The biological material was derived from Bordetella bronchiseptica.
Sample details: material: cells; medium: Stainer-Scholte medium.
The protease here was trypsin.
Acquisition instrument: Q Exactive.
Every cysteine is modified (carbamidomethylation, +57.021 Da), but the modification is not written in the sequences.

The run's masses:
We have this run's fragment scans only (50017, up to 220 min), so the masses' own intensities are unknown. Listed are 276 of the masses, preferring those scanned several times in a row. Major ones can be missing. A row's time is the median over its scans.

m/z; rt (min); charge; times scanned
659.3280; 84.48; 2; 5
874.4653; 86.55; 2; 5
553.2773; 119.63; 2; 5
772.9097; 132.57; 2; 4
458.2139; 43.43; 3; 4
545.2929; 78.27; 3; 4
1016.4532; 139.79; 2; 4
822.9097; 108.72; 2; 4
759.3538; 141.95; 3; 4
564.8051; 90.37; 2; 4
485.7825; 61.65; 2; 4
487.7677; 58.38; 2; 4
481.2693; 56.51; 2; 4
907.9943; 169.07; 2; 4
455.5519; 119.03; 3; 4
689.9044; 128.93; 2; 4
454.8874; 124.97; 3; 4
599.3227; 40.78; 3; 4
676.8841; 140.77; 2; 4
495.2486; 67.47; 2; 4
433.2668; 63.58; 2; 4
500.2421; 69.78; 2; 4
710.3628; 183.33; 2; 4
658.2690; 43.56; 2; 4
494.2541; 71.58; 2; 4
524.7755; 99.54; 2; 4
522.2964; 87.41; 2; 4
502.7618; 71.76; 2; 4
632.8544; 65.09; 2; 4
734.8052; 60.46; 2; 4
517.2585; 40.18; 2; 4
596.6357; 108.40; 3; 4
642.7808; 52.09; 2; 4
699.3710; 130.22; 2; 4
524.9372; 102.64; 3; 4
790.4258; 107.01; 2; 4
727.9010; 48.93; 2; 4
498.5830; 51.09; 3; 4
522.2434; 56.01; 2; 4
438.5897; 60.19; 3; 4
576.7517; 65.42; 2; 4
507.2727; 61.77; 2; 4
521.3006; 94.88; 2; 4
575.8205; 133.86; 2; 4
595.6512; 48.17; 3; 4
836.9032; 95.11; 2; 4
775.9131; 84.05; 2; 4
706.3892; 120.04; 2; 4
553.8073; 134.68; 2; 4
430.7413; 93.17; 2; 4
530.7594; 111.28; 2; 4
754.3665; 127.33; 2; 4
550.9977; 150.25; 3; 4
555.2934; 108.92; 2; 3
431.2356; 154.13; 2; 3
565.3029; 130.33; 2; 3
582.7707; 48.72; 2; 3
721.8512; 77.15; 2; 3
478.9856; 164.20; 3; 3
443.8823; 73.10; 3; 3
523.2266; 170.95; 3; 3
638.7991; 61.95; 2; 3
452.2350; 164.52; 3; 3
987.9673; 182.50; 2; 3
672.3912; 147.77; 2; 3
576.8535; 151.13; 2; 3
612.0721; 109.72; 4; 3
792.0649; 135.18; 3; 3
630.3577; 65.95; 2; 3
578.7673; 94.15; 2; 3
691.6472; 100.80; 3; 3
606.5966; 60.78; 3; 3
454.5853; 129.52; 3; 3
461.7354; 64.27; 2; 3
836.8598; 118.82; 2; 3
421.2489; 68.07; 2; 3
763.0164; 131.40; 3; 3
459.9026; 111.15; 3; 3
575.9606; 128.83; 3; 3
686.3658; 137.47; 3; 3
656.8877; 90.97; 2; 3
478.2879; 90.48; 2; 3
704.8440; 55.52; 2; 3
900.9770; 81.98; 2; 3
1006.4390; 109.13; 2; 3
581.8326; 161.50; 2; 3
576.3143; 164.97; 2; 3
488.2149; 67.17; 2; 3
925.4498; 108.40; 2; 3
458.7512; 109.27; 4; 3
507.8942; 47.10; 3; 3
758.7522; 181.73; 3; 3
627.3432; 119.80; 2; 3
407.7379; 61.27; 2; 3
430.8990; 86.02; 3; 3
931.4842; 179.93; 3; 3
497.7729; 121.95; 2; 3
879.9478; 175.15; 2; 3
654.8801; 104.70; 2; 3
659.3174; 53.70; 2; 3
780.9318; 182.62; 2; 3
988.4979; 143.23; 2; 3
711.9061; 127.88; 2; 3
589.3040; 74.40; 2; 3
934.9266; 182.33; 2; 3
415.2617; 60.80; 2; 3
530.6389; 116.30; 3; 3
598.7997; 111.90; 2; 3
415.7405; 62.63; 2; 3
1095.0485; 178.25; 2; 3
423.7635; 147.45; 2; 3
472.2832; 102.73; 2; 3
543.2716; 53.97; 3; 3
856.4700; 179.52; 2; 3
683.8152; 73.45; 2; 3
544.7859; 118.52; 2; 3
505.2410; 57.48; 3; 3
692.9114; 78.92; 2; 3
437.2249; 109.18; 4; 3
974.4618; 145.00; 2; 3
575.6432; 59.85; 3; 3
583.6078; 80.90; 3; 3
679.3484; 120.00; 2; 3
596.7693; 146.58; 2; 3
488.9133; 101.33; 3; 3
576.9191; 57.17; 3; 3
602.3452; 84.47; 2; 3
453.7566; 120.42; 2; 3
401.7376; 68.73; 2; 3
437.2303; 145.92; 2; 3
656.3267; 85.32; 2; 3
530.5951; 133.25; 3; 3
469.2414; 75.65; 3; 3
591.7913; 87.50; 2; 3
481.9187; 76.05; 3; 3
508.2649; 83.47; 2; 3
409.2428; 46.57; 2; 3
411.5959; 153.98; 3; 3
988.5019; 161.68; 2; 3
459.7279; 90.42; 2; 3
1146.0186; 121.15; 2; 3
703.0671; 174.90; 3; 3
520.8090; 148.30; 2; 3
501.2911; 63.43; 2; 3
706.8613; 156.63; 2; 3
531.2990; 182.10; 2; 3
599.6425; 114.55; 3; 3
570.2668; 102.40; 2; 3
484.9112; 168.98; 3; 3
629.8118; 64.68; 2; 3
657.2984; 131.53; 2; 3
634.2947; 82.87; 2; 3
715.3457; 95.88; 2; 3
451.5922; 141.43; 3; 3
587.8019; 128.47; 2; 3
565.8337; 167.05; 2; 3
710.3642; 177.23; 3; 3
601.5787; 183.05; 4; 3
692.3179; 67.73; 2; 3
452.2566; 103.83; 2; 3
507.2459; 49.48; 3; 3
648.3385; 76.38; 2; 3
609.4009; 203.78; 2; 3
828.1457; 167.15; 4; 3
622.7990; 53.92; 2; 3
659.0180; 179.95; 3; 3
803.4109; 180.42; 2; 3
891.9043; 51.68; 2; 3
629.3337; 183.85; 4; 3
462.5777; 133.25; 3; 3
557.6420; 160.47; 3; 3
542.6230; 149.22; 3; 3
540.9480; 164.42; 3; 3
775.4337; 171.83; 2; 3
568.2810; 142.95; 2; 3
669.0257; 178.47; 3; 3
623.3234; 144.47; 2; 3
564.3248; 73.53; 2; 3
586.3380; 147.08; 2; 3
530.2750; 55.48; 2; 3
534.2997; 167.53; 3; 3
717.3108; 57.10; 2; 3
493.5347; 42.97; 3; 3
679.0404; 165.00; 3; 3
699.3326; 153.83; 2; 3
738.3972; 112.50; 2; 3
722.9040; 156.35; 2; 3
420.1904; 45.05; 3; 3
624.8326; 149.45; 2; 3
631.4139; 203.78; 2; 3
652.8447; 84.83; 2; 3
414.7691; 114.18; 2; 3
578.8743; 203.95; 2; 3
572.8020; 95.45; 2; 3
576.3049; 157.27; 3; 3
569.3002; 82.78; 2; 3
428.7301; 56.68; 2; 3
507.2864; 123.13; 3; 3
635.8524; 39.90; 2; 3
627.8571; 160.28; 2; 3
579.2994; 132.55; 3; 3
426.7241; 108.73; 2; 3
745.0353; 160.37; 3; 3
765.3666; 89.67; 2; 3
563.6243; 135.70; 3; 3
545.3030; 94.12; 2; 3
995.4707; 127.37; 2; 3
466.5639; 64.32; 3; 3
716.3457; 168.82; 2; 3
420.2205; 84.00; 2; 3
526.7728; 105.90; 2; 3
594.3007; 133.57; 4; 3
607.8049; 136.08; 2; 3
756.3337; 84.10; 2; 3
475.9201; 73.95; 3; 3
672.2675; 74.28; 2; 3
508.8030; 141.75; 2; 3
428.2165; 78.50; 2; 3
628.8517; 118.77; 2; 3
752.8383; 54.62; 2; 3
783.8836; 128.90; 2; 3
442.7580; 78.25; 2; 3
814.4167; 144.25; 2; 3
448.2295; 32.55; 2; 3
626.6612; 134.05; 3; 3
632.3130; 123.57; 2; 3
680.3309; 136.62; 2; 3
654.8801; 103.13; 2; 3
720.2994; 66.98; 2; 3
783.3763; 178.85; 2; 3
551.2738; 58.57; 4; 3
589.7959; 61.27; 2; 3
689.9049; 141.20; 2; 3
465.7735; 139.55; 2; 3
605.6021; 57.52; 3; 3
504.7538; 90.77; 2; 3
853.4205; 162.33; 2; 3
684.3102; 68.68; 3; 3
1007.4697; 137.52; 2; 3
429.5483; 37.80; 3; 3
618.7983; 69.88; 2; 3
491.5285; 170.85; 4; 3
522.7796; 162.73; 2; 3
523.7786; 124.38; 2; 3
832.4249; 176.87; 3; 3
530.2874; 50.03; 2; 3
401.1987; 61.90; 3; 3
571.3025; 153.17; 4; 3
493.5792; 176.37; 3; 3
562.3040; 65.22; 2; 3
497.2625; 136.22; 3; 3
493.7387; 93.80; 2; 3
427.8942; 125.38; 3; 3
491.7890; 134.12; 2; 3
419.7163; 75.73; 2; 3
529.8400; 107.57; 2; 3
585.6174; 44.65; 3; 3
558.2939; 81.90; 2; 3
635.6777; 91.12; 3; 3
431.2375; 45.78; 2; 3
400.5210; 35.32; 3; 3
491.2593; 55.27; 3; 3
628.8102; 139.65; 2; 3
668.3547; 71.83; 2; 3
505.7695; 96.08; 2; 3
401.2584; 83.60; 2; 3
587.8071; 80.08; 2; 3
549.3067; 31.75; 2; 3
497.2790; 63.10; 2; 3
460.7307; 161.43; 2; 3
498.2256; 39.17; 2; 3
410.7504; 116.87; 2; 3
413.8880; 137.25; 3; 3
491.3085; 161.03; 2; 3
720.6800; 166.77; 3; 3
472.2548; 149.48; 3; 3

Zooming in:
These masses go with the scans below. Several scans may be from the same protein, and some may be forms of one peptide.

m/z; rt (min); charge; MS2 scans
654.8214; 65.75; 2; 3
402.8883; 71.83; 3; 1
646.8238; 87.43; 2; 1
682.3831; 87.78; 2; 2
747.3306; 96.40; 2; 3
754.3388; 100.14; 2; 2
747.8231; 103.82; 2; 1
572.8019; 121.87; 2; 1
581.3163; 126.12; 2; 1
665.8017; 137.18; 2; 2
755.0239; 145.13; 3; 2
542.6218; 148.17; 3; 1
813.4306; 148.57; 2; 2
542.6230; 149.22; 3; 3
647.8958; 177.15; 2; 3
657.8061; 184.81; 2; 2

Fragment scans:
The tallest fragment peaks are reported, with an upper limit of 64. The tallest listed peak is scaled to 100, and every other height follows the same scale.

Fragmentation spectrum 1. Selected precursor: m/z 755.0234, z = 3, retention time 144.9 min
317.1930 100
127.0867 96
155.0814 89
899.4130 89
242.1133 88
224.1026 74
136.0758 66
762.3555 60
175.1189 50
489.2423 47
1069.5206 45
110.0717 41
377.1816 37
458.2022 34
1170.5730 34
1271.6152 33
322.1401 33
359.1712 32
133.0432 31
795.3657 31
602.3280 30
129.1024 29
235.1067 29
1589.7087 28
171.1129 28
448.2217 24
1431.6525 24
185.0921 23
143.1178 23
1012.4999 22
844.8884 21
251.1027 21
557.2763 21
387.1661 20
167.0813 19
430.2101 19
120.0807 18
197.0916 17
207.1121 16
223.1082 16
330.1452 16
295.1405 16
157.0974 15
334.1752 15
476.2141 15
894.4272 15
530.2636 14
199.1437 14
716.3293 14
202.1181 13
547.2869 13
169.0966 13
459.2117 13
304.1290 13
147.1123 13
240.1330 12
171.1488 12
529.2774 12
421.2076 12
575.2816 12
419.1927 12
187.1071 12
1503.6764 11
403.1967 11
Top hit: GPSYAVVSACTTGLHCIGDAAR
Confidence: 0.99
From: 3-oxoacyl-[acyl-carrier-protein] synthase 2 (fabF, A0A0H3M192)
Fragment ions: y1 = 175.1189 | y3 = 317.1930 | y5 = 489.2423 | y6 = 602.3280 | y7 = 762.3555 | y8 = 899.4130 | y9 = 1012.4999 | y10 = 1069.5206 | y11 = 1170.5730 | y12 = 1271.6152 | y13 = 1431.6525 | y13++ = 716.3293 | y15 = 1589.7087 | y15++ = 795.3657 | y16++ = 844.8884 | y17++ = 894.4272 | b2 = 155.0814 | b3 = 242.1133 | b5 = 476.2141 | b6 = 575.2816 | b3-H2O = 224.1026 | b4-H2O = 387.1661 | b5-H2O = 458.2022 | b6-H2O = 557.2763 | a2 = 127.0867 | a5 = 448.2217 | a6 = 547.2869 | AV-CO internal = 143.1178 | PS-CO internal = 157.0974 | PS-H2O internal = 167.0813 | VS-H2O internal = 169.0966 | AV internal = 171.1129 | VV-CO internal = 171.1488 | PS internal = 185.0921 | VS internal = 187.1071 | VV internal = 199.1437 | YA-CO internal = 207.1121 | SY-CO internal = 223.1082 | YA internal = 235.1067 | SY internal = 251.1027 | SYA-H2O internal = 304.1290 | SYA internal = 322.1401 | YAV internal = 334.1752 | PSYA internal = 419.1927 | SYAV internal = 421.2076 | immonium H = 110.0717 | immonium C(cam) = 133.0432 | immonium Y = 136.0758

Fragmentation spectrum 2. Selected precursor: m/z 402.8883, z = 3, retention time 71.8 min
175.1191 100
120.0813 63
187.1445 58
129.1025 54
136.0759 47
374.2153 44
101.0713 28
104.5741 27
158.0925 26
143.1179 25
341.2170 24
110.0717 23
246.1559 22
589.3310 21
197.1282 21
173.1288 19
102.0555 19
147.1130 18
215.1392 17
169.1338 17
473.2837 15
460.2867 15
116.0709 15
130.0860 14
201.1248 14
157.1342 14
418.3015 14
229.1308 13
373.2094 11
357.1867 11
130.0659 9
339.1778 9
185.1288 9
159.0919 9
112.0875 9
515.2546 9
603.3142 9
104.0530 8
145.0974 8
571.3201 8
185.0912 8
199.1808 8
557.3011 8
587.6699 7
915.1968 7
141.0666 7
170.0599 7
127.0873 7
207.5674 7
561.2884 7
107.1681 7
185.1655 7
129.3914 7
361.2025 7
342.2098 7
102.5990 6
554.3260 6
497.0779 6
Top hit: none found

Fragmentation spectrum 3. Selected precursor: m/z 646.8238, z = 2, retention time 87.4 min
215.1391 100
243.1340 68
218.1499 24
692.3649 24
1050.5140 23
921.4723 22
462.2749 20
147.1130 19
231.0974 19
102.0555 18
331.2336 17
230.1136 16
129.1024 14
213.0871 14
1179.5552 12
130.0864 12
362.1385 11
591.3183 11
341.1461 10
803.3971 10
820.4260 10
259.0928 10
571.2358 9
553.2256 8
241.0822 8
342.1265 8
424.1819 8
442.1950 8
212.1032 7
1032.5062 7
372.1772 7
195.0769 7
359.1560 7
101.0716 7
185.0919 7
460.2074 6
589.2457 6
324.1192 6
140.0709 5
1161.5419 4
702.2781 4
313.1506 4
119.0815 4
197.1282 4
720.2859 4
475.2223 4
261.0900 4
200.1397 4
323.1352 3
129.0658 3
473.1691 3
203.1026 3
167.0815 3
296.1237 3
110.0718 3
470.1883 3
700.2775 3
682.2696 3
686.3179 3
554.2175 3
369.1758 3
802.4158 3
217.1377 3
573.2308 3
Top hit: IEETQTEMLAK
Confidence: 0.99
From: 3-oxoacyl-[acyl-carrier-protein] synthase 2 (fabF, A0A0H3M192)
Fragment ions: y1 = 147.1130 | y2 = 218.1499 | y3 = 331.2336 | y4 = 462.2749 | y5 = 591.3183 | y6 = 692.3649 | y7 = 820.4260 | y8 = 921.4723 | y9 = 1050.5140 | y10 = 1179.5552 | b2 = 243.1340 | b3 = 372.1772 | y1-H2O = 129.1024 | y1-NH3 = 130.0864 | y2-H2O = 200.1397 | y7-H2O = 802.4158 | y7-NH3 = 803.3971 | y9-H2O = 1032.5062 | y10-H2O = 1161.5419 | a2 = 215.1391 | ET-CO internal = 203.1026 | TQ-H2O internal = 212.1032 | ET-H2O internal = 213.0871 | TQ internal = 230.1136 | ET internal = 231.0974 | EE-H2O internal = 241.0822 | EE internal = 259.0928 | EM internal = 261.0900 | ETQ-H2O internal = 341.1461 | ETQ internal = 359.1560 | TEM internal = 362.1385 | ETQT internal = 460.2074 | TEML internal = 475.2223 | immonium Q = 101.0716 | immonium E = 102.0555

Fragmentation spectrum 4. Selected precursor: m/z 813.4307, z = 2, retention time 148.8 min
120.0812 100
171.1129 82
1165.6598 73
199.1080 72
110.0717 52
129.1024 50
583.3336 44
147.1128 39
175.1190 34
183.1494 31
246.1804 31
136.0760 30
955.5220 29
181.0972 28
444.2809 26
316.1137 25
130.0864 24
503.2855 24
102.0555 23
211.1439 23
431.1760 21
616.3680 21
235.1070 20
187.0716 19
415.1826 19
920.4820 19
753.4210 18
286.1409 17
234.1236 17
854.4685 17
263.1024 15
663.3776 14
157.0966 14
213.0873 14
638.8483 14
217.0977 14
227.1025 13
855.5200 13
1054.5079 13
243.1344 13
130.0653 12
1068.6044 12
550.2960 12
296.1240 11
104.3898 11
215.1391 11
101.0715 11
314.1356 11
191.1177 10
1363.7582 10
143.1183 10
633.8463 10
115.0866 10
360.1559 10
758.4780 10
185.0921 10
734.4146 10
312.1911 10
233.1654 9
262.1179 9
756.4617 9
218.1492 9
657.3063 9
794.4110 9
Top hit: FDPTPLTTHIAGEVK
Confidence: 0.99
From: 3-oxoacyl-[acyl-carrier-protein] synthase 2 (fabF, A0A0H3M192)
Fragment ions: y1 = 147.1128 | y2 = 246.1804 | y5 = 503.2855 | y6 = 616.3680 | y7 = 753.4210 | y8 = 854.4685 | y9 = 955.5220 | y10 = 1068.6044 | y11 = 1165.6598 | y11++ = 583.3336 | y13 = 1363.7582 | b2 = 263.1024 | b3 = 360.1559 | y1-H2O = 129.1024 | y1-NH3 = 130.0864 | a2 = 235.1070 | GEV internal = 286.1409 | DPT-H2O internal = 296.1240 | TPL internal = 312.1911 | DPT internal = 314.1356 | PLTTH internal = 550.2960 | PLTTHI internal = 663.3776 | immonium E = 102.0555 | immonium H = 110.0717 | immonium F = 120.0812

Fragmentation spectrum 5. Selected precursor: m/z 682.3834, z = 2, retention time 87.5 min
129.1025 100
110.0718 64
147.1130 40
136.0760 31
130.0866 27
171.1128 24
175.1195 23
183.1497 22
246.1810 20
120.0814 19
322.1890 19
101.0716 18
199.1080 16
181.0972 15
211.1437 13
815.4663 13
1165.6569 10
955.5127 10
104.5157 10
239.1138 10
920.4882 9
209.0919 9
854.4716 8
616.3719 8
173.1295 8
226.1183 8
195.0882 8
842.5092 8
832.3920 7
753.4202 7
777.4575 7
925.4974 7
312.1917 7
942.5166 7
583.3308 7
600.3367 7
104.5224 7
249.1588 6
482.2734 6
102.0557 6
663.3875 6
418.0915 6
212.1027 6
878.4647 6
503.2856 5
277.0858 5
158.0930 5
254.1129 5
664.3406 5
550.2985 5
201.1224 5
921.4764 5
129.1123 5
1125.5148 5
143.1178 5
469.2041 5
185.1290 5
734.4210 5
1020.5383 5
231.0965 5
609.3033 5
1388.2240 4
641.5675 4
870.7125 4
Against scan 4, this peptide measures about 262.09 Da lighter. Recurring here: scan 4's y2, y5, y6, y7, y8, y9, y11 and y11++.
Top hit: PTPLTTHIAGEVK
Confidence: 0.99
From: 3-oxoacyl-[acyl-carrier-protein] synthase 2 (fabF, A0A0H3M192)
Fragment ions: y1 = 147.1130 | y2 = 246.1810 | y5 = 503.2856 | y6 = 616.3719 | y7 = 753.4202 | y8 = 854.4716 | y9 = 955.5127 | y11 = 1165.6569 | y11++ = 583.3308 | b2 = 199.1080 | y1-H2O = 129.1025 | y1-NH3 = 130.0866 | b2-H2O = 181.0972 | a2 = 171.1128 | TPL internal = 312.1917 | HIA internal = 322.1890 | PLTTH internal = 550.2985 | immonium E = 102.0557 | immonium H = 110.0718

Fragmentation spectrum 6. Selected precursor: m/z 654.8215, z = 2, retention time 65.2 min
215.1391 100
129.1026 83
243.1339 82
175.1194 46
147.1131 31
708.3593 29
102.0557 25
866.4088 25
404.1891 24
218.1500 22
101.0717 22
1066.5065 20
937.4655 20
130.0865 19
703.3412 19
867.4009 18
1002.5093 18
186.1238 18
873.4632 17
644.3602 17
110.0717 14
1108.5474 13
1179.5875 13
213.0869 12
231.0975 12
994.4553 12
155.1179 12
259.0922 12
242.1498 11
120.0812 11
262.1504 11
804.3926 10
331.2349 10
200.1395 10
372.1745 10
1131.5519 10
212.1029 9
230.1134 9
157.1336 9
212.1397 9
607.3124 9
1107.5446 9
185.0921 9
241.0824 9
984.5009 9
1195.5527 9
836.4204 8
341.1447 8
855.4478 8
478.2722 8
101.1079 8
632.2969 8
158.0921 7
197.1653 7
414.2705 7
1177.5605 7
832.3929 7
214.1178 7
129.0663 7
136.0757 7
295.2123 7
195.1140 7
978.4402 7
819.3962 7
Relative to scan 3, this peptide measures about 16.00 Da heavier. The peaks in common include scan 3's b2, b3, y1, y2 and y3. Shifted by that mass: that scan's y4 to 478.2722, y5 to 607.3124, y6 to 708.3593, y7 to 836.4204, y8 to 937.4655.
Top hit: IEETQTEM[Oxidation]LAK
Confidence: 0.99
From: 3-oxoacyl-[acyl-carrier-protein] synthase 2 (fabF, A0A0H3M192)
Fragment ions: y1 = 147.1131 | y2 = 218.1500 | y3 = 331.2349 | y4 = 478.2722 | y5 = 607.3124 | y6 = 708.3593 | y7 = 836.4204 | y8 = 937.4655 | y9 = 1066.5065 | y10 = 1195.5527 | b2 = 243.1339 | b3 = 372.1745 | y1-H2O = 129.1026 | y1-NH3 = 130.0865 | y4-CH4SO = 414.2705 | y6-CH4SO = 644.3602 | y7-NH3 = 819.3962 | y8-CH4SO = 873.4632 | y9-CH4SO = 1002.5093 | y10-CH4SO = 1131.5519 | a2 = 215.1391 | immonium Q = 101.0717 | immonium K = 101.1079 | immonium E = 102.0557
Probable second peptide in the scan: KALQYAIDNDR/2 at m/z 653.84, with y1 = 175.1194 | b2 = 200.1395 | y3 = 404.1891 | y5 = 632.2969 | y6 = 703.3412 | y8 = 994.4553 | y9 = 1107.5446

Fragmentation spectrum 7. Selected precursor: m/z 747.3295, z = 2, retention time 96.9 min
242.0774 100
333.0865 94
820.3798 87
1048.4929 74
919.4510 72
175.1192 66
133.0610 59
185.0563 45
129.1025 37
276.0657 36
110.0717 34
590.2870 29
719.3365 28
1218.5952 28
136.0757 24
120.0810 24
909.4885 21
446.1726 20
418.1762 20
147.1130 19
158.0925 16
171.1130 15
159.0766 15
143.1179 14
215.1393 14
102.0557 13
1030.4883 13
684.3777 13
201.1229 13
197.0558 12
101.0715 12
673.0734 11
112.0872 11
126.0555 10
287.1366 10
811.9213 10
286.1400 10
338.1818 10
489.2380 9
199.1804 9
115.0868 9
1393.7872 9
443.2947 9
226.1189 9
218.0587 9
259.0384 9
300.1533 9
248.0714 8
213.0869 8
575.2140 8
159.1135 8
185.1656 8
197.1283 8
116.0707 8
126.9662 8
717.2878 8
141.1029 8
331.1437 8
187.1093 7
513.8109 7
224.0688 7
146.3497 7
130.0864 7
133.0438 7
Top hit: DCGLEVTETNAER
Confidence: 0.99
From: 3-oxoacyl-[acyl-carrier-protein] synthase 2 (fabF, A0A0H3M192)
Fragment ions: y1 = 175.1192 | y4 = 489.2380 | y5 = 590.2870 | y6 = 719.3365 | y7 = 820.3798 | y8 = 919.4510 | y9 = 1048.4929 | y11 = 1218.5952 | b2 = 276.0657 | b3 = 333.0865 | b4 = 446.1726 | b5 = 575.2140 | y1-NH3 = 158.0925 | y2-NH3 = 287.1366 | y9-H2O = 1030.4883 | a2 = 248.0714 | a4 = 418.1762 | GL-CO internal = 143.1179 | GL internal = 171.1130 | VT internal = 201.1229 | CG internal = 218.0587 | GLE internal = 300.1533 | CGL internal = 331.1437 | immonium E = 102.0557 | immonium R-NH3 = 112.0872 | immonium C(cam) = 133.0438

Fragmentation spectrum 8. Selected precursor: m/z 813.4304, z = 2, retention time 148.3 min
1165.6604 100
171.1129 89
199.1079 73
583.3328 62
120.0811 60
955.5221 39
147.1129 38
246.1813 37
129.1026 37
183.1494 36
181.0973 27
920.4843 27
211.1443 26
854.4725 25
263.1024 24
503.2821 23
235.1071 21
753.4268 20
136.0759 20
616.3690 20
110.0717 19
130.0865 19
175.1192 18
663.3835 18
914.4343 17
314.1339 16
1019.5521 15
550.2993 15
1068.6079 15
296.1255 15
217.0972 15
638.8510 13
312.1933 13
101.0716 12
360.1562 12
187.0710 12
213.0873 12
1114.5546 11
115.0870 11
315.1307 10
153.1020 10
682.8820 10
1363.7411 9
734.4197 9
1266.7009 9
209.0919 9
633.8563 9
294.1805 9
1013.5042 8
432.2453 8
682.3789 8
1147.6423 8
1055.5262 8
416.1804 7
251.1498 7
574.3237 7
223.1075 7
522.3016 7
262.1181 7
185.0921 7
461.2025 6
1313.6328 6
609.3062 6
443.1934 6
Same precursor as scan 4. The peaks in common include scan 4's y5, y6, y7, y8, y9, y10, y11 and y11++.
Top hit: FDPTPLTTHIAGEVK
Confidence: 0.99
From: 3-oxoacyl-[acyl-carrier-protein] synthase 2 (fabF, A0A0H3M192)
Fragment ions: y1 = 147.1129 | y2 = 246.1813 | y4 = 432.2453 | y5 = 503.2821 | y6 = 616.3690 | y7 = 753.4268 | y8 = 854.4725 | y9 = 955.5221 | y10 = 1068.6079 | y11 = 1165.6604 | y11++ = 583.3328 | y12 = 1266.7009 | y12++ = 633.8563 | y13++ = 682.3789 | b2 = 263.1024 | b3 = 360.1562 | b4 = 461.2025 | y1-H2O = 129.1026 | y1-NH3 = 130.0865 | y11-H2O = 1147.6423 | y11-H2O++ = 574.3237 | b4-H2O = 443.1934 | a2 = 235.1071 | PT-CO internal = 171.1129 | PT-H2O internal = 181.0973 | PL-CO internal = 183.1494 | DP-CO internal = 185.0921 | GE internal = 187.0710 | PT internal = 199.1079 | PL internal = 211.1443 | DP internal = 213.0873 | HI internal = 251.1498 | TPL-H2O internal = 294.1805 | DPT-H2O internal = 296.1255 | TPL internal = 312.1933 | DPT internal = 314.1339 | PLTTH internal = 550.2993 | PLTTHI internal = 663.3835 | immonium H = 110.0717 | immonium F = 120.0811 | y13++ isotope = 682.8820

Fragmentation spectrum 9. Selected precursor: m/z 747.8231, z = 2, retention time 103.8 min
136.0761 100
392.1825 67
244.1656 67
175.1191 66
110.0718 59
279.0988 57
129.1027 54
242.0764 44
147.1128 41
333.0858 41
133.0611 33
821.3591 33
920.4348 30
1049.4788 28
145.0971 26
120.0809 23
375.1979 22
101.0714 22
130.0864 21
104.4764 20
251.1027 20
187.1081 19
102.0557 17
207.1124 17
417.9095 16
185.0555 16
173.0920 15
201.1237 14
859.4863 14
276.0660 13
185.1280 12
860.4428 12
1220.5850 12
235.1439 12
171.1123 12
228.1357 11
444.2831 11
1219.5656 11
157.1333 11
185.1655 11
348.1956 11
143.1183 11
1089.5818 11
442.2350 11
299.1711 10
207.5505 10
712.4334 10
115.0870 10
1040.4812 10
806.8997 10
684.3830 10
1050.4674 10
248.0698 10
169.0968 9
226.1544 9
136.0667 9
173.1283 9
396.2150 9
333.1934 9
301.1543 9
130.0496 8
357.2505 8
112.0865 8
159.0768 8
Relative to scan 7, the neutral mass is about 0.99 Da heavier. The peaks in common include scan 7's b2, b3 and y1. Shifted by that mass: that scan's y7 to 821.3591, y8 to 920.4348, y9 to 1049.4788, y11 to 1219.5656.
Top hit: DCGLEVTETN[Deamidated]AER
Confidence: 0.95
From: 3-oxoacyl-[acyl-carrier-protein] synthase 2 (fabF, A0A0H3M192)
Fragment ions: y1 = 175.1191 | y3 = 375.1979 | y7 = 821.3591 | y8 = 920.4348 | y9 = 1049.4788 | y11 = 1219.5656 | b2 = 276.0660 | b3 = 333.0858 | a2 = 248.0698 | immonium E = 102.0557 | immonium R-NH3 = 112.0865

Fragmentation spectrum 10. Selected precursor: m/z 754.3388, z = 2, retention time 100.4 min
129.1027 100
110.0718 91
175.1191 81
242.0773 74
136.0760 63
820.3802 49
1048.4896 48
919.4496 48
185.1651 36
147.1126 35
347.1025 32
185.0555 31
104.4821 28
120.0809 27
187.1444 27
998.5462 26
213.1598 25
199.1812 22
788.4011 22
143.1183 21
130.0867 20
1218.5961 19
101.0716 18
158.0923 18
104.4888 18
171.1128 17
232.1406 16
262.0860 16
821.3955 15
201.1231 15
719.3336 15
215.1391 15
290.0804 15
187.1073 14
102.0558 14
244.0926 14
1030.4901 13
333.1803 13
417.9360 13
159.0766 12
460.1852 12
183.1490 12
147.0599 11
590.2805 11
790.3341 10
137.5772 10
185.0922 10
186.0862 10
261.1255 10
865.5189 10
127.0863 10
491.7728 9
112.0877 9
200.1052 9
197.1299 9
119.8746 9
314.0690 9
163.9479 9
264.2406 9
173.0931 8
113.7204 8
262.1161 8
Top hit: unassigned

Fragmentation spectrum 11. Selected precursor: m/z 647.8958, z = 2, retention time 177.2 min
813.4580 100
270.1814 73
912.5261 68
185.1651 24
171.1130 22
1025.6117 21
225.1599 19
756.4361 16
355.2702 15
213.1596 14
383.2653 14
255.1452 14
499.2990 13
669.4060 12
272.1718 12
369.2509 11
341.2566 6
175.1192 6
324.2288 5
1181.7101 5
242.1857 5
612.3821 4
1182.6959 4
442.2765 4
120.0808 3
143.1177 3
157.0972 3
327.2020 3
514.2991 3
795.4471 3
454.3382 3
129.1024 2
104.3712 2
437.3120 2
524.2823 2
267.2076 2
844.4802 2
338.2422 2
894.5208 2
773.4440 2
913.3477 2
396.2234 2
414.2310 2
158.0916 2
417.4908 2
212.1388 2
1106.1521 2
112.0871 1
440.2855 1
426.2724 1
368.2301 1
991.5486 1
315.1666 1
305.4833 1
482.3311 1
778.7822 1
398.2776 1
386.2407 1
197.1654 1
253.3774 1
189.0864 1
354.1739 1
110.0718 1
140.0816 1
Top hit: IGVIVGSGIGGLPR
Confidence: 0.99
From: 3-oxoacyl-[acyl-carrier-protein] synthase 2 (fabF, A0A0H3M192)
Fragment ions: y1 = 175.1192 | y2 = 272.1718 | y4 = 442.2765 | y5 = 499.2990 | y6 = 612.3821 | y7 = 669.4060 | y8 = 756.4361 | y9 = 813.4580 | y10 = 912.5261 | y11 = 1025.6117 | y13 = 1181.7101 | b2 = 171.1130 | b3 = 270.1814 | b4 = 383.2653 | b5 = 482.3311 | y1-NH3 = 158.0916 | y2-NH3 = 255.1452 | y3-NH3 = 368.2301 | y9-H2O = 795.4471 | y10-H2O = 894.5208 | a2 = 143.1177 | a3 = 242.1857 | a4 = 355.2702 | a5 = 454.3382 | GV-CO internal = 129.1024 | GV internal = 157.0972 | VI-CO internal = 185.1651 | VI internal = 213.1596 | GSGI internal = 315.1666 | GVIV internal = 369.2509 | immonium R-NH3 = 112.0871

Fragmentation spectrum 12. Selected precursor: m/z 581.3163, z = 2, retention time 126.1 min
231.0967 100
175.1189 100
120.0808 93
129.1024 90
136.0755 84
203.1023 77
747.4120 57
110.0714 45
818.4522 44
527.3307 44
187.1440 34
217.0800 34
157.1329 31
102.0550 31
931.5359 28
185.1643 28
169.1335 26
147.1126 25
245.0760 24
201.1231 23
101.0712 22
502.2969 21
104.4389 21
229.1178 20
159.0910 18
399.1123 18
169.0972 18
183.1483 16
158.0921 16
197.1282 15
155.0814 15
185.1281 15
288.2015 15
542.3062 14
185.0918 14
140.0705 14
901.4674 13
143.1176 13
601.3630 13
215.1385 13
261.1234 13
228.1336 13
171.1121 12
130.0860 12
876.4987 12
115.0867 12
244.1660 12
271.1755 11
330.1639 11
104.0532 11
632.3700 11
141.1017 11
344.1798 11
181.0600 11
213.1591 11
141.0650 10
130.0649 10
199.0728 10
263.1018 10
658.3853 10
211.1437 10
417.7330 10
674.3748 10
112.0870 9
Top hit: TELAGYPAALR
Confidence: 0.99
From: DNA repair protein (L490_1208, A0ABR4R8D6)
Fragment ions: y1 = 175.1189 | y2 = 288.2015 | y5 = 527.3307 | y7 = 747.4120 | y8 = 818.4522 | y9 = 931.5359 | b2 = 231.0967 | b3 = 344.1798 | y1-NH3 = 158.0921 | y2-NH3 = 271.1755 | a2 = 203.1023 | immonium E = 102.0550 | immonium R-NH3 = 112.0870 | immonium Y = 136.0755

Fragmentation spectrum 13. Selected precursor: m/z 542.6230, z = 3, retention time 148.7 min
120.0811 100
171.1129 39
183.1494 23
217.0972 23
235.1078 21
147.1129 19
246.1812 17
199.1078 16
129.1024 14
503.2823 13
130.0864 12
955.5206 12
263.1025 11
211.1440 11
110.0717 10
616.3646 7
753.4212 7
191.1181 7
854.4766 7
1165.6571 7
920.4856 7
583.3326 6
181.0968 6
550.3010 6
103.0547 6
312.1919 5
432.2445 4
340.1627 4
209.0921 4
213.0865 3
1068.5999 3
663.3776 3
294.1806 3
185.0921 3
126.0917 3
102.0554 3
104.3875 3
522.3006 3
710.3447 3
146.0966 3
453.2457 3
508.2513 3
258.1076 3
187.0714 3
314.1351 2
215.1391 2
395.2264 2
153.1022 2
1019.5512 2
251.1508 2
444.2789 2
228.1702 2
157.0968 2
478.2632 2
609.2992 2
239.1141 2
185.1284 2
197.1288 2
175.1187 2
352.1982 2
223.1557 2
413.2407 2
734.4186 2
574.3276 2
Same neutral mass as scan 4, in a different charge state and at about the same time. Shared peaks include that scan's y5, y6, y7, y8, y9, y10, y11 and y11++.
Top hit: FDPTPLTTHIAGEVK
Confidence: 0.99
From: 3-oxoacyl-[acyl-carrier-protein] synthase 2 (fabF, A0A0H3M192)
Fragment ions: y1 = 147.1129 | y2 = 246.1812 | y4 = 432.2445 | y5 = 503.2823 | y6 = 616.3646 | y7 = 753.4212 | y8 = 854.4766 | y9 = 955.5206 | y9++ = 478.2632 | y10 = 1068.5999 | y11 = 1165.6571 | y11++ = 583.3326 | b2 = 263.1025 | y1-H2O = 129.1024 | y1-NH3 = 130.0864 | y2-H2O = 228.1702 | y11-H2O++ = 574.3276 | a2 = 235.1078 | PT-CO internal = 171.1129 | PT-H2O internal = 181.0968 | PL-CO internal = 183.1494 | DP-CO internal = 185.0921 | IA internal = 185.1284 | GE internal = 187.0714 | LT-H2O internal = 197.1288 | PT internal = 199.1078 | PL internal = 211.1440 | DP internal = 213.0865 | LT internal = 215.1391 | HI-CO internal = 223.1557 | TH internal = 239.1141 | HI internal = 251.1508 | AGE internal = 258.1076 | TPL-H2O internal = 294.1806 | TPL internal = 312.1919 | DPT internal = 314.1351 | TTH internal = 340.1627 | THI internal = 352.1982 | TPLT internal = 413.2407 | LTTH internal = 453.2457 | PLTTH internal = 550.3010 | PLTTHI internal = 663.3776 | immonium E = 102.0554 | immonium H = 110.0717 | immonium F = 120.0811

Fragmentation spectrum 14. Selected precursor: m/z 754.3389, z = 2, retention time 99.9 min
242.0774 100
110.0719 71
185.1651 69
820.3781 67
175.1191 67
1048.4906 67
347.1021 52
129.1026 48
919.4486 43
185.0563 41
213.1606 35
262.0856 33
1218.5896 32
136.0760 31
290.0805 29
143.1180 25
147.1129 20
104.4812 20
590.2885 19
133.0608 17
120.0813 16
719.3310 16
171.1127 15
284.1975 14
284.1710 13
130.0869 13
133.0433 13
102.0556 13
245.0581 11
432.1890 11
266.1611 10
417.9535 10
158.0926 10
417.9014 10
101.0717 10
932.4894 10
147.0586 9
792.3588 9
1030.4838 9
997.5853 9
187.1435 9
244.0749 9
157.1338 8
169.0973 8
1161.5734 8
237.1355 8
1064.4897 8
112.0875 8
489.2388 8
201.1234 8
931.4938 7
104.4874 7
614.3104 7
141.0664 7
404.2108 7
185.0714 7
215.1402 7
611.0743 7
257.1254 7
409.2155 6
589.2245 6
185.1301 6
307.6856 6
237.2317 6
Top hit: no peptide assigned

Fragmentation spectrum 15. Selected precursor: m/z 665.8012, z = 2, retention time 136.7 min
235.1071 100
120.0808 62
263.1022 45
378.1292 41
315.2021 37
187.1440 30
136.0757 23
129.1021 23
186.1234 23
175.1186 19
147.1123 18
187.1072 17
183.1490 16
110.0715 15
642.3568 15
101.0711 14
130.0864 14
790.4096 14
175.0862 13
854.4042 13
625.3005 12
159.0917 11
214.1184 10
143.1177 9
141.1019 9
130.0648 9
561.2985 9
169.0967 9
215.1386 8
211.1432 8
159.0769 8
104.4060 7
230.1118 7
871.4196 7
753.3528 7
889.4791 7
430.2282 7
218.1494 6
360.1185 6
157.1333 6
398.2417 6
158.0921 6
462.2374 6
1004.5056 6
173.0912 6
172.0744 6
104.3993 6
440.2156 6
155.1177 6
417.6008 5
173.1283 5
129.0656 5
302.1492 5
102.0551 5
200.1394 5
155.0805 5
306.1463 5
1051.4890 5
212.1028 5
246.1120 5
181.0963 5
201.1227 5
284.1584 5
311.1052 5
Top hit: DFDVTQYM[Oxidation]PAK
Confidence: 0.99
From: 3-oxoacyl-[acyl-carrier-protein] synthase 2 (fabF, A0A0H3M192)
Fragment ions: y1 = 147.1123 | y2 = 218.1494 | y3 = 315.2021 | y4 = 462.2374 | y5 = 625.3005 | y6 = 753.3528 | y7 = 854.4042 | b2 = 263.1022 | b3 = 378.1292 | y1-H2O = 129.1021 | y1-NH3 = 130.0864 | y2-H2O = 200.1394 | y2-NH3 = 201.1227 | y4-CH4SO = 398.2417 | y5-CH4SO = 561.2985 | y7-CH4SO = 790.4096 | y8-CH4SO = 889.4791 | y9-CH4SO = 1004.5056 | b3-H2O = 360.1185 | a2 = 235.1071 | PA-CO internal = 141.1019 | PA internal = 169.0967 | TQ-H2O internal = 212.1028 | TQ internal = 230.1118 | YM[Oxidation] internal = 311.1052 | immonium Q = 101.0711 | immonium F = 120.0808 | immonium Y = 136.0757

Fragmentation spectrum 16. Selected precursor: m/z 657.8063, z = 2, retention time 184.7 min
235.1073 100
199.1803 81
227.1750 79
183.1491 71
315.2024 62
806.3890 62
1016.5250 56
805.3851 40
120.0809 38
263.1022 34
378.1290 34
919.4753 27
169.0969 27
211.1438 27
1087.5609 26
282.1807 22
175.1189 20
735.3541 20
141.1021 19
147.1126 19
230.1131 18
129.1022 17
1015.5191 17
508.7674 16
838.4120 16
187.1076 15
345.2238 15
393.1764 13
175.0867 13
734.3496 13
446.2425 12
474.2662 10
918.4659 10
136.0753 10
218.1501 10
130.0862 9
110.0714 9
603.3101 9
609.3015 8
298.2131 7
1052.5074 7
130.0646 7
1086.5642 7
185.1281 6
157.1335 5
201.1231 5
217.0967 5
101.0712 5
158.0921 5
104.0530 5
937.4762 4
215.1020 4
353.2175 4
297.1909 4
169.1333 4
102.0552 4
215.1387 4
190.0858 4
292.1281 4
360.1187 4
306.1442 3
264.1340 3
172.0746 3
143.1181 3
Against scan 15, the neutral mass is about 15.99 Da lighter. Recurring here: scan 15's b2, b3, y1, y2 and y3. Shifted by that mass: that scan's y4 to 446.2425, y5 to 609.3015, y7 to 838.4120.
Top hit: DFDVTQYMPAK
Confidence: 0.99
From: 3-oxoacyl-[acyl-carrier-protein] synthase 2 (fabF, A0A0H3M192)
Fragment ions: y1 = 147.1126 | y2 = 218.1501 | y3 = 315.2024 | y4 = 446.2425 | y5 = 609.3015 | y7 = 838.4120 | y8 = 937.4762 | y9 = 1052.5074 | b2 = 263.1022 | b3 = 378.1290 | y1-H2O = 129.1022 | y1-NH3 = 130.0862 | y2-NH3 = 201.1231 | y3-H2O = 297.1909 | y8-H2O = 919.4753 | b3-H2O = 360.1187 | a2 = 235.1073 | TQY internal = 393.1764 | immonium Q = 101.0712 | immonium M = 104.0530 | immonium F = 120.0809 | immonium Y = 136.0753
Probable second peptide in the scan: LLAPIAMEEGLR/2 at m/z 656.87, with y1 = 175.1189 | b2 = 227.1750 | b3 = 298.2131 | y3 = 345.2238 | y4 = 474.2662 | y5 = 603.3101 | y6 = 734.3496 | y7 = 805.3851 | y8 = 918.4659 | y9 = 1015.5191 | y10 = 1086.5642

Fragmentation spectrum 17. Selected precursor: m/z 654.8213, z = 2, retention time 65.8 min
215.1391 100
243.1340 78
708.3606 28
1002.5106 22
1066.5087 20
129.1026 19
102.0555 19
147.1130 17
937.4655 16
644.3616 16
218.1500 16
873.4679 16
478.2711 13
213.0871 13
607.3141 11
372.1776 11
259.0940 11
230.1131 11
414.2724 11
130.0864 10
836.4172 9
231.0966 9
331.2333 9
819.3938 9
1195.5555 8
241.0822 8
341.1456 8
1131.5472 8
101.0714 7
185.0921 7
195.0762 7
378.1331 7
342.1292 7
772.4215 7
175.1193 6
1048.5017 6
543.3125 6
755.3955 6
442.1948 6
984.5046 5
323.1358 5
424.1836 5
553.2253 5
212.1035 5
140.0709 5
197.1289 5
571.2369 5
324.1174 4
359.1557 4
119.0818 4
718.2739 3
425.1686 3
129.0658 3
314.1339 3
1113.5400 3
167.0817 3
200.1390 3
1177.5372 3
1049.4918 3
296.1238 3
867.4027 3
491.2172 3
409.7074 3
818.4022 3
Same precursor as scan 6. Recurring here: scan 6's y3, y4, y5, y6, y7, y8, y9 and y10.
Top hit: IEETQTEM[Oxidation]LAK
Confidence: 0.99
From: 3-oxoacyl-[acyl-carrier-protein] synthase 2 (fabF, A0A0H3M192)
Fragment ions: y1 = 147.1130 | y2 = 218.1500 | y3 = 331.2333 | y4 = 478.2711 | y5 = 607.3141 | y6 = 708.3606 | y7 = 836.4172 | y8 = 937.4655 | y9 = 1066.5087 | y10 = 1195.5555 | b2 = 243.1340 | b3 = 372.1776 | y1-H2O = 129.1026 | y1-NH3 = 130.0864 | y2-H2O = 200.1390 | y4-CH4SO = 414.2724 | y5-CH4SO = 543.3125 | y6-CH4SO = 644.3616 | y7-CH4SO = 772.4215 | y7-H2O = 818.4022 | y7-NH3 = 819.3938 | y7-H2O++ = 409.7074 | y8-CH4SO = 873.4679 | y9-CH4SO = 1002.5106 | y9-H2O = 1048.5017 | y9-NH3 = 1049.4918 | y10-CH4SO = 1131.5472 | y10-H2O = 1177.5372 | a2 = 215.1391 | TQ-H2O internal = 212.1035 | ET-H2O internal = 213.0871 | TQ internal = 230.1131 | ET internal = 231.0966 | EE-H2O internal = 241.0822 | EE internal = 259.0940 | ETQ-H2O internal = 341.1456 | ETQ internal = 359.1557 | TEM[Oxidation] internal = 378.1331 | TEM[Oxidation]L internal = 491.2172 | immonium Q = 101.0714 | immonium E = 102.0555

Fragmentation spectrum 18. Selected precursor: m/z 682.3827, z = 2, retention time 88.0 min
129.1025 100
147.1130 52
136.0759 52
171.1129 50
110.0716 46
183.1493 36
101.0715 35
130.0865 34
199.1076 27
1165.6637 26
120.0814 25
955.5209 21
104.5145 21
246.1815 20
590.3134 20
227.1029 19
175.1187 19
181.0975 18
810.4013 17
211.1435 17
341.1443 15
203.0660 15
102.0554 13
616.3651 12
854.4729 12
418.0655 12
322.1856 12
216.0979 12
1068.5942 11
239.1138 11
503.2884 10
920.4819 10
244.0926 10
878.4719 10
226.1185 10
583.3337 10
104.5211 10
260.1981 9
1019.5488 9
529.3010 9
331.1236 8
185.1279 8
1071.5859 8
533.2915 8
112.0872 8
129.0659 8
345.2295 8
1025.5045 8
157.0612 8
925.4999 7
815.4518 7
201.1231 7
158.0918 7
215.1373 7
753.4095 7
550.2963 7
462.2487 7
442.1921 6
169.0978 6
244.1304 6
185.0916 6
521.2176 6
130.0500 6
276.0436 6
Same precursor as scan 5. The peaks in common include scan 5's b2, y1, y2, y6, y8, y9, y11 and y11++.
Top hit: PTPLTTHIAGEVK
Confidence: 0.99
From: 3-oxoacyl-[acyl-carrier-protein] synthase 2 (fabF, A0A0H3M192)
Fragment ions: y1 = 147.1130 | y2 = 246.1815 | y6 = 616.3651 | y8 = 854.4729 | y9 = 955.5209 | y11 = 1165.6637 | y11++ = 583.3337 | b2 = 199.1076 | y1-H2O = 129.1025 | y1-NH3 = 130.0865 | b2-H2O = 181.0975 | a2 = 171.1129 | HIA internal = 322.1856 | PLTTH internal = 550.2963 | immonium E = 102.0554 | immonium H = 110.0716

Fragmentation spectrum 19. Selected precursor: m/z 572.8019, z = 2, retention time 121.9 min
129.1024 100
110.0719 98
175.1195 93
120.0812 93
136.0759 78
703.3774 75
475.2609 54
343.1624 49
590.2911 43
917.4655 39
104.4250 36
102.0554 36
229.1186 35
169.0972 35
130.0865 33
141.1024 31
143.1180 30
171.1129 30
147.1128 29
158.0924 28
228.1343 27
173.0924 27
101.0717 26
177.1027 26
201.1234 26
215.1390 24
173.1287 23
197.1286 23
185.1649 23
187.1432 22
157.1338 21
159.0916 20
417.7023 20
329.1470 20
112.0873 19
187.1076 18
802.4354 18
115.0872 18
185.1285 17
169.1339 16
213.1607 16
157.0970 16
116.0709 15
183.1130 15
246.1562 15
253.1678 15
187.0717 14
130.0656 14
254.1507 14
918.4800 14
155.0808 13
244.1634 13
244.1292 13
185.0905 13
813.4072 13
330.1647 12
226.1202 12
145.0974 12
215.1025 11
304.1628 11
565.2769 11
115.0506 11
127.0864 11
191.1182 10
Top hit: GGLDVLDTQAR
Confidence: 0.99
From: DNA repair protein (L490_1208, A0ABR4R8D6)
Fragment ions: y1 = 175.1195 | y2 = 246.1562 | y4 = 475.2609 | y5 = 590.2911 | y6 = 703.3774 | y7 = 802.4354 | y8 = 917.4655 | b2 = 115.0506 | b3 = 228.1343 | b4 = 343.1624 | y1-NH3 = 158.0924 | LDT internal = 330.1647 | immonium Q = 101.0717 | immonium R-NH3 = 112.0873

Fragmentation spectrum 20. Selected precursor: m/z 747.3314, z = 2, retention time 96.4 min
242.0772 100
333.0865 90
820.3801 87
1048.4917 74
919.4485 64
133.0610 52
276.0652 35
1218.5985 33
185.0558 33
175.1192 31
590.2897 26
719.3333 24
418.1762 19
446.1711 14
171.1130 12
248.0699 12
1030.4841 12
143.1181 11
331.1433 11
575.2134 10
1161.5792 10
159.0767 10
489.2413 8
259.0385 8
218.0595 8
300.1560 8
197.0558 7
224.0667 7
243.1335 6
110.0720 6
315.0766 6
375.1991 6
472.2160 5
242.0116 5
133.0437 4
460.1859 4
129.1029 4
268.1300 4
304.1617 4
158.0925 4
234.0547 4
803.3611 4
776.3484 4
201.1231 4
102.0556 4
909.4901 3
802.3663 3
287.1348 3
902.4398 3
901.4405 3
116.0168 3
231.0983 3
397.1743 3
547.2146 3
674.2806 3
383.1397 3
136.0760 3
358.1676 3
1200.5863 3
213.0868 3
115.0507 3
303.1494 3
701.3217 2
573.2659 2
The same precursor as scan 7. Shared peaks include that scan's y1, y4, y5, y6, y7, y8, y9 and y11.
Top hit: DCGLEVTETNAER
Confidence: 0.99
From: 3-oxoacyl-[acyl-carrier-protein] synthase 2 (fabF, A0A0H3M192)
Fragment ions: y1 = 175.1192 | y2 = 304.1617 | y3 = 375.1991 | y4 = 489.2413 | y5 = 590.2897 | y6 = 719.3333 | y7 = 820.3801 | y8 = 919.4485 | y9 = 1048.4917 | y10 = 1161.5792 | y11 = 1218.5985 | b2 = 276.0652 | b3 = 333.0865 | b4 = 446.1711 | b5 = 575.2134 | b6 = 674.2806 | y1-NH3 = 158.0925 | y2-NH3 = 287.1348 | y4-NH3 = 472.2160 | y5-NH3 = 573.2659 | y6-H2O = 701.3217 | y7-H2O = 802.3663 | y7-NH3 = 803.3611 | y8-H2O = 901.4405 | y9-H2O = 1030.4841 | y11-H2O = 1200.5863 | b3-H2O = 315.0766 | a2 = 248.0699 | a4 = 418.1762 | a5 = 547.2146 | GL-CO internal = 143.1181 | GL internal = 171.1130 | VT internal = 201.1231 | TE-H2O internal = 213.0868 | CG internal = 218.0595 | TE internal = 231.0983 | LE internal = 243.1335 | GLE internal = 300.1560 | CGL internal = 331.1433 | CGLE internal = 460.1859 | immonium E = 102.0556 | immonium C(cam) = 133.0437 | y8-H2O isotope = 902.4398

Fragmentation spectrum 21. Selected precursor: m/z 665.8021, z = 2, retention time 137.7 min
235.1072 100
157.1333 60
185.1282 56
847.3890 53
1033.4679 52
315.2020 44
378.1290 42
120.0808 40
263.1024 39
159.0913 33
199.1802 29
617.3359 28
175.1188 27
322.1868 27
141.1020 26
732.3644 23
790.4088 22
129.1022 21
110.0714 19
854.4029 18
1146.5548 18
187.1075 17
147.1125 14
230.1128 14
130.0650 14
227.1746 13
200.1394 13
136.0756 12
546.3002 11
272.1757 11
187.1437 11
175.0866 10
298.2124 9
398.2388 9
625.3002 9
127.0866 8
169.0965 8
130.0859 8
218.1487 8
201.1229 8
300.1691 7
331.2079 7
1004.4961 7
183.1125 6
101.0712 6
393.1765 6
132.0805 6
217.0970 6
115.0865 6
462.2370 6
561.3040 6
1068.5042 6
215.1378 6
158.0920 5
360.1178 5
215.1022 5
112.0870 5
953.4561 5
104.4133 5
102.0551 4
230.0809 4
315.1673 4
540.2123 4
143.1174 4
The same precursor as scan 15. Recurring here: scan 15's b2, b3, y1, y2, y3, y4, y5 and y7.
Top hit: DFDVTQYM[Oxidation]PAK
Confidence: 0.99
From: 3-oxoacyl-[acyl-carrier-protein] synthase 2 (fabF, A0A0H3M192)
Fragment ions: y1 = 147.1125 | y2 = 218.1487 | y3 = 315.2020 | y4 = 462.2370 | y5 = 625.3002 | y7 = 854.4029 | y9 = 1068.5042 | b2 = 263.1024 | b3 = 378.1290 | y1-H2O = 129.1022 | y1-NH3 = 130.0859 | y2-H2O = 200.1394 | y2-NH3 = 201.1229 | y4-CH4SO = 398.2388 | y5-CH4SO = 561.3040 | y7-CH4SO = 790.4088 | y9-CH4SO = 1004.4961 | b3-H2O = 360.1178 | a2 = 235.1072 | TQY internal = 393.1765 | TQYM[Oxidation] internal = 540.2123 | immonium Q = 101.0712 | immonium F = 120.0808 | immonium Y = 136.0756
Probable second peptide in the scan: AIIWDDASQGVR/2 at m/z 665.84, with y1 = 175.1188 | b2 = 185.1282 | b3 = 298.2124 | y3 = 331.2079 | y5 = 546.3002 | y6 = 617.3359 | y7 = 732.3644 | y8 = 847.3890 | y9 = 1033.4679 | y10 = 1146.5548

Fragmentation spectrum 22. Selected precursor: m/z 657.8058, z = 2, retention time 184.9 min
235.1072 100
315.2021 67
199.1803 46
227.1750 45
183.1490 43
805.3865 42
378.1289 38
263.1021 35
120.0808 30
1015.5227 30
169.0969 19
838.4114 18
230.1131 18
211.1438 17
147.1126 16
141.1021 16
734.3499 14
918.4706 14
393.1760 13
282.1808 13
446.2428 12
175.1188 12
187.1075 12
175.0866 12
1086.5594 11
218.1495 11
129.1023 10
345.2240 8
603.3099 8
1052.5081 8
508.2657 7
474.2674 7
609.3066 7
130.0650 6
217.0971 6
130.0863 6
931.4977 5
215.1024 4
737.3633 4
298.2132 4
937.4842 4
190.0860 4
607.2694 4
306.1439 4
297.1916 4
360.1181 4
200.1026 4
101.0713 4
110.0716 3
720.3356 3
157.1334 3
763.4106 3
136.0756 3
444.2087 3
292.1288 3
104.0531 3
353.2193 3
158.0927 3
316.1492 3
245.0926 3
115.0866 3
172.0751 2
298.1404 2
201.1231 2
Same precursor as scan 16 and at about the same time. Shared peaks include that scan's y1, y2, y3, y4, y5, y7, y8 and y9.
Top hit: DFDVTQYMPAK
Confidence: 0.99
From: 3-oxoacyl-[acyl-carrier-protein] synthase 2 (fabF, A0A0H3M192)
Fragment ions: y1 = 147.1126 | y2 = 218.1495 | y3 = 315.2021 | y4 = 446.2428 | y5 = 609.3066 | y6 = 737.3633 | y7 = 838.4114 | y8 = 937.4842 | y9 = 1052.5081 | b2 = 263.1021 | b3 = 378.1289 | y1-H2O = 129.1023 | y1-NH3 = 130.0863 | y2-NH3 = 201.1231 | y3-H2O = 297.1916 | y6-NH3 = 720.3356 | b2-H2O = 245.0926 | b3-H2O = 360.1181 | a2 = 235.1072 | PA-CO internal = 141.1021 | PA internal = 169.0969 | DV-CO internal = 187.1075 | DV internal = 215.1024 | TQ internal = 230.1131 | QY internal = 292.1288 | DVT-H2O internal = 298.1404 | DVT internal = 316.1492 | TQY internal = 393.1760 | DVTQ internal = 444.2087 | immonium Q = 101.0713 | immonium M = 104.0531 | immonium F = 120.0808 | immonium Y = 136.0756
Probable second peptide in the scan: LLAPIAMEEGLR/2 at m/z 656.87, with y1 = 175.1188 | b2 = 227.1750 | b3 = 298.2132 | y3 = 345.2240 | y4 = 474.2674 | y5 = 603.3099 | y6 = 734.3499 | y7 = 805.3865 | y8 = 918.4706 | y9 = 1015.5227 | y10 = 1086.5594

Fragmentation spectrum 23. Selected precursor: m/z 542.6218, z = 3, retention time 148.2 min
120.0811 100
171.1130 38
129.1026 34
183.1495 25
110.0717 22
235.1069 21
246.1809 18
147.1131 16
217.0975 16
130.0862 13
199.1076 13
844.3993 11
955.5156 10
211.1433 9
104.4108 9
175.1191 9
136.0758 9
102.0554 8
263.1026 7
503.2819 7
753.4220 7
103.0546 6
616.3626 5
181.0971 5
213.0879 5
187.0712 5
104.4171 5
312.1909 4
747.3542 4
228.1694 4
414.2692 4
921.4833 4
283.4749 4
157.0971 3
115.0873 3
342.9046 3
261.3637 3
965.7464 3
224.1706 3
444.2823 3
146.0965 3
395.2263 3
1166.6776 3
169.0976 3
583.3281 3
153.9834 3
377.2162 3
Same neutral mass as scan 8, at another charge and at about the same time. Recurring here: scan 8's b2, y1, y2, y5, y6, y7, y9 and y11++.
Top hit: FDPTPLTTHIAGEVK
Confidence: 0.99
From: 3-oxoacyl-[acyl-carrier-protein] synthase 2 (fabF, A0A0H3M192)
Fragment ions: y1 = 147.1131 | y2 = 246.1809 | y5 = 503.2819 | y6 = 616.3626 | y7 = 753.4220 | y7++ = 377.2162 | y9 = 955.5156 | y11++ = 583.3281 | b2 = 263.1026 | y1-H2O = 129.1026 | y1-NH3 = 130.0862 | y2-H2O = 228.1694 | a2 = 235.1069 | PT-CO internal = 171.1130 | PT-H2O internal = 181.0971 | PL-CO internal = 183.1495 | GE internal = 187.0712 | PT internal = 199.1076 | PL internal = 211.1433 | DP internal = 213.0879 | TPL internal = 312.1909 | immonium E = 102.0554 | immonium H = 110.0717 | immonium F = 120.0811

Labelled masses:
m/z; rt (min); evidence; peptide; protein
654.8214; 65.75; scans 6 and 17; IEETQTEM[Oxidation]LAK; fabF
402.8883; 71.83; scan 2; no label; -
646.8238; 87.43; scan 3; IEETQTEMLAK; fabF
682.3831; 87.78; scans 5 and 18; PTPLTTHIAGEVK; fabF
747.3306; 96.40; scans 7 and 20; DCGLEVTETNAER; fabF
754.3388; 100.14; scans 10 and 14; no label; -
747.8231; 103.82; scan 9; DCGLEVTETN[Deamidated]AER; fabF
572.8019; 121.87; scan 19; GGLDVLDTQAR; DNA repair protein (A0ABR4R8D6)
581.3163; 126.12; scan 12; TELAGYPAALR; DNA repair protein (A0ABR4R8D6)
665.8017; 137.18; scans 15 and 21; DFDVTQYM[Oxidation]PAK; fabF
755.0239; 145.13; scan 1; GPSYAVVSACTTGLHCIGDAAR; fabF
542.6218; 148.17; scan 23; FDPTPLTTHIAGEVK; fabF
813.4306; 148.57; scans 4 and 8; FDPTPLTTHIAGEVK; fabF
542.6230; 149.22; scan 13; FDPTPLTTHIAGEVK; fabF
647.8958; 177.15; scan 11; IGVIVGSGIGGLPR; fabF
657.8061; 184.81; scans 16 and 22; DFDVTQYMPAK; fabF

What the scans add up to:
- Scans 1, 3, 4, 5, 6, 7, 8, 9, 11, 13, 15, 16, 17, 18, 20, 21, 22 and 23: 7 peptides of 3-oxoacyl-[acyl-carrier-protein] synthase 2 (fabF, A0A0H3M192). These scans cover residues 40-65, 87-124 and 154-175 of its 409 residues.
- Scans 12 and 19: 2 peptides of DNA repair protein (L490_1208, A0ABR4R8D6). These scans cover residues 601-611 and 683-693 of its 886 residues.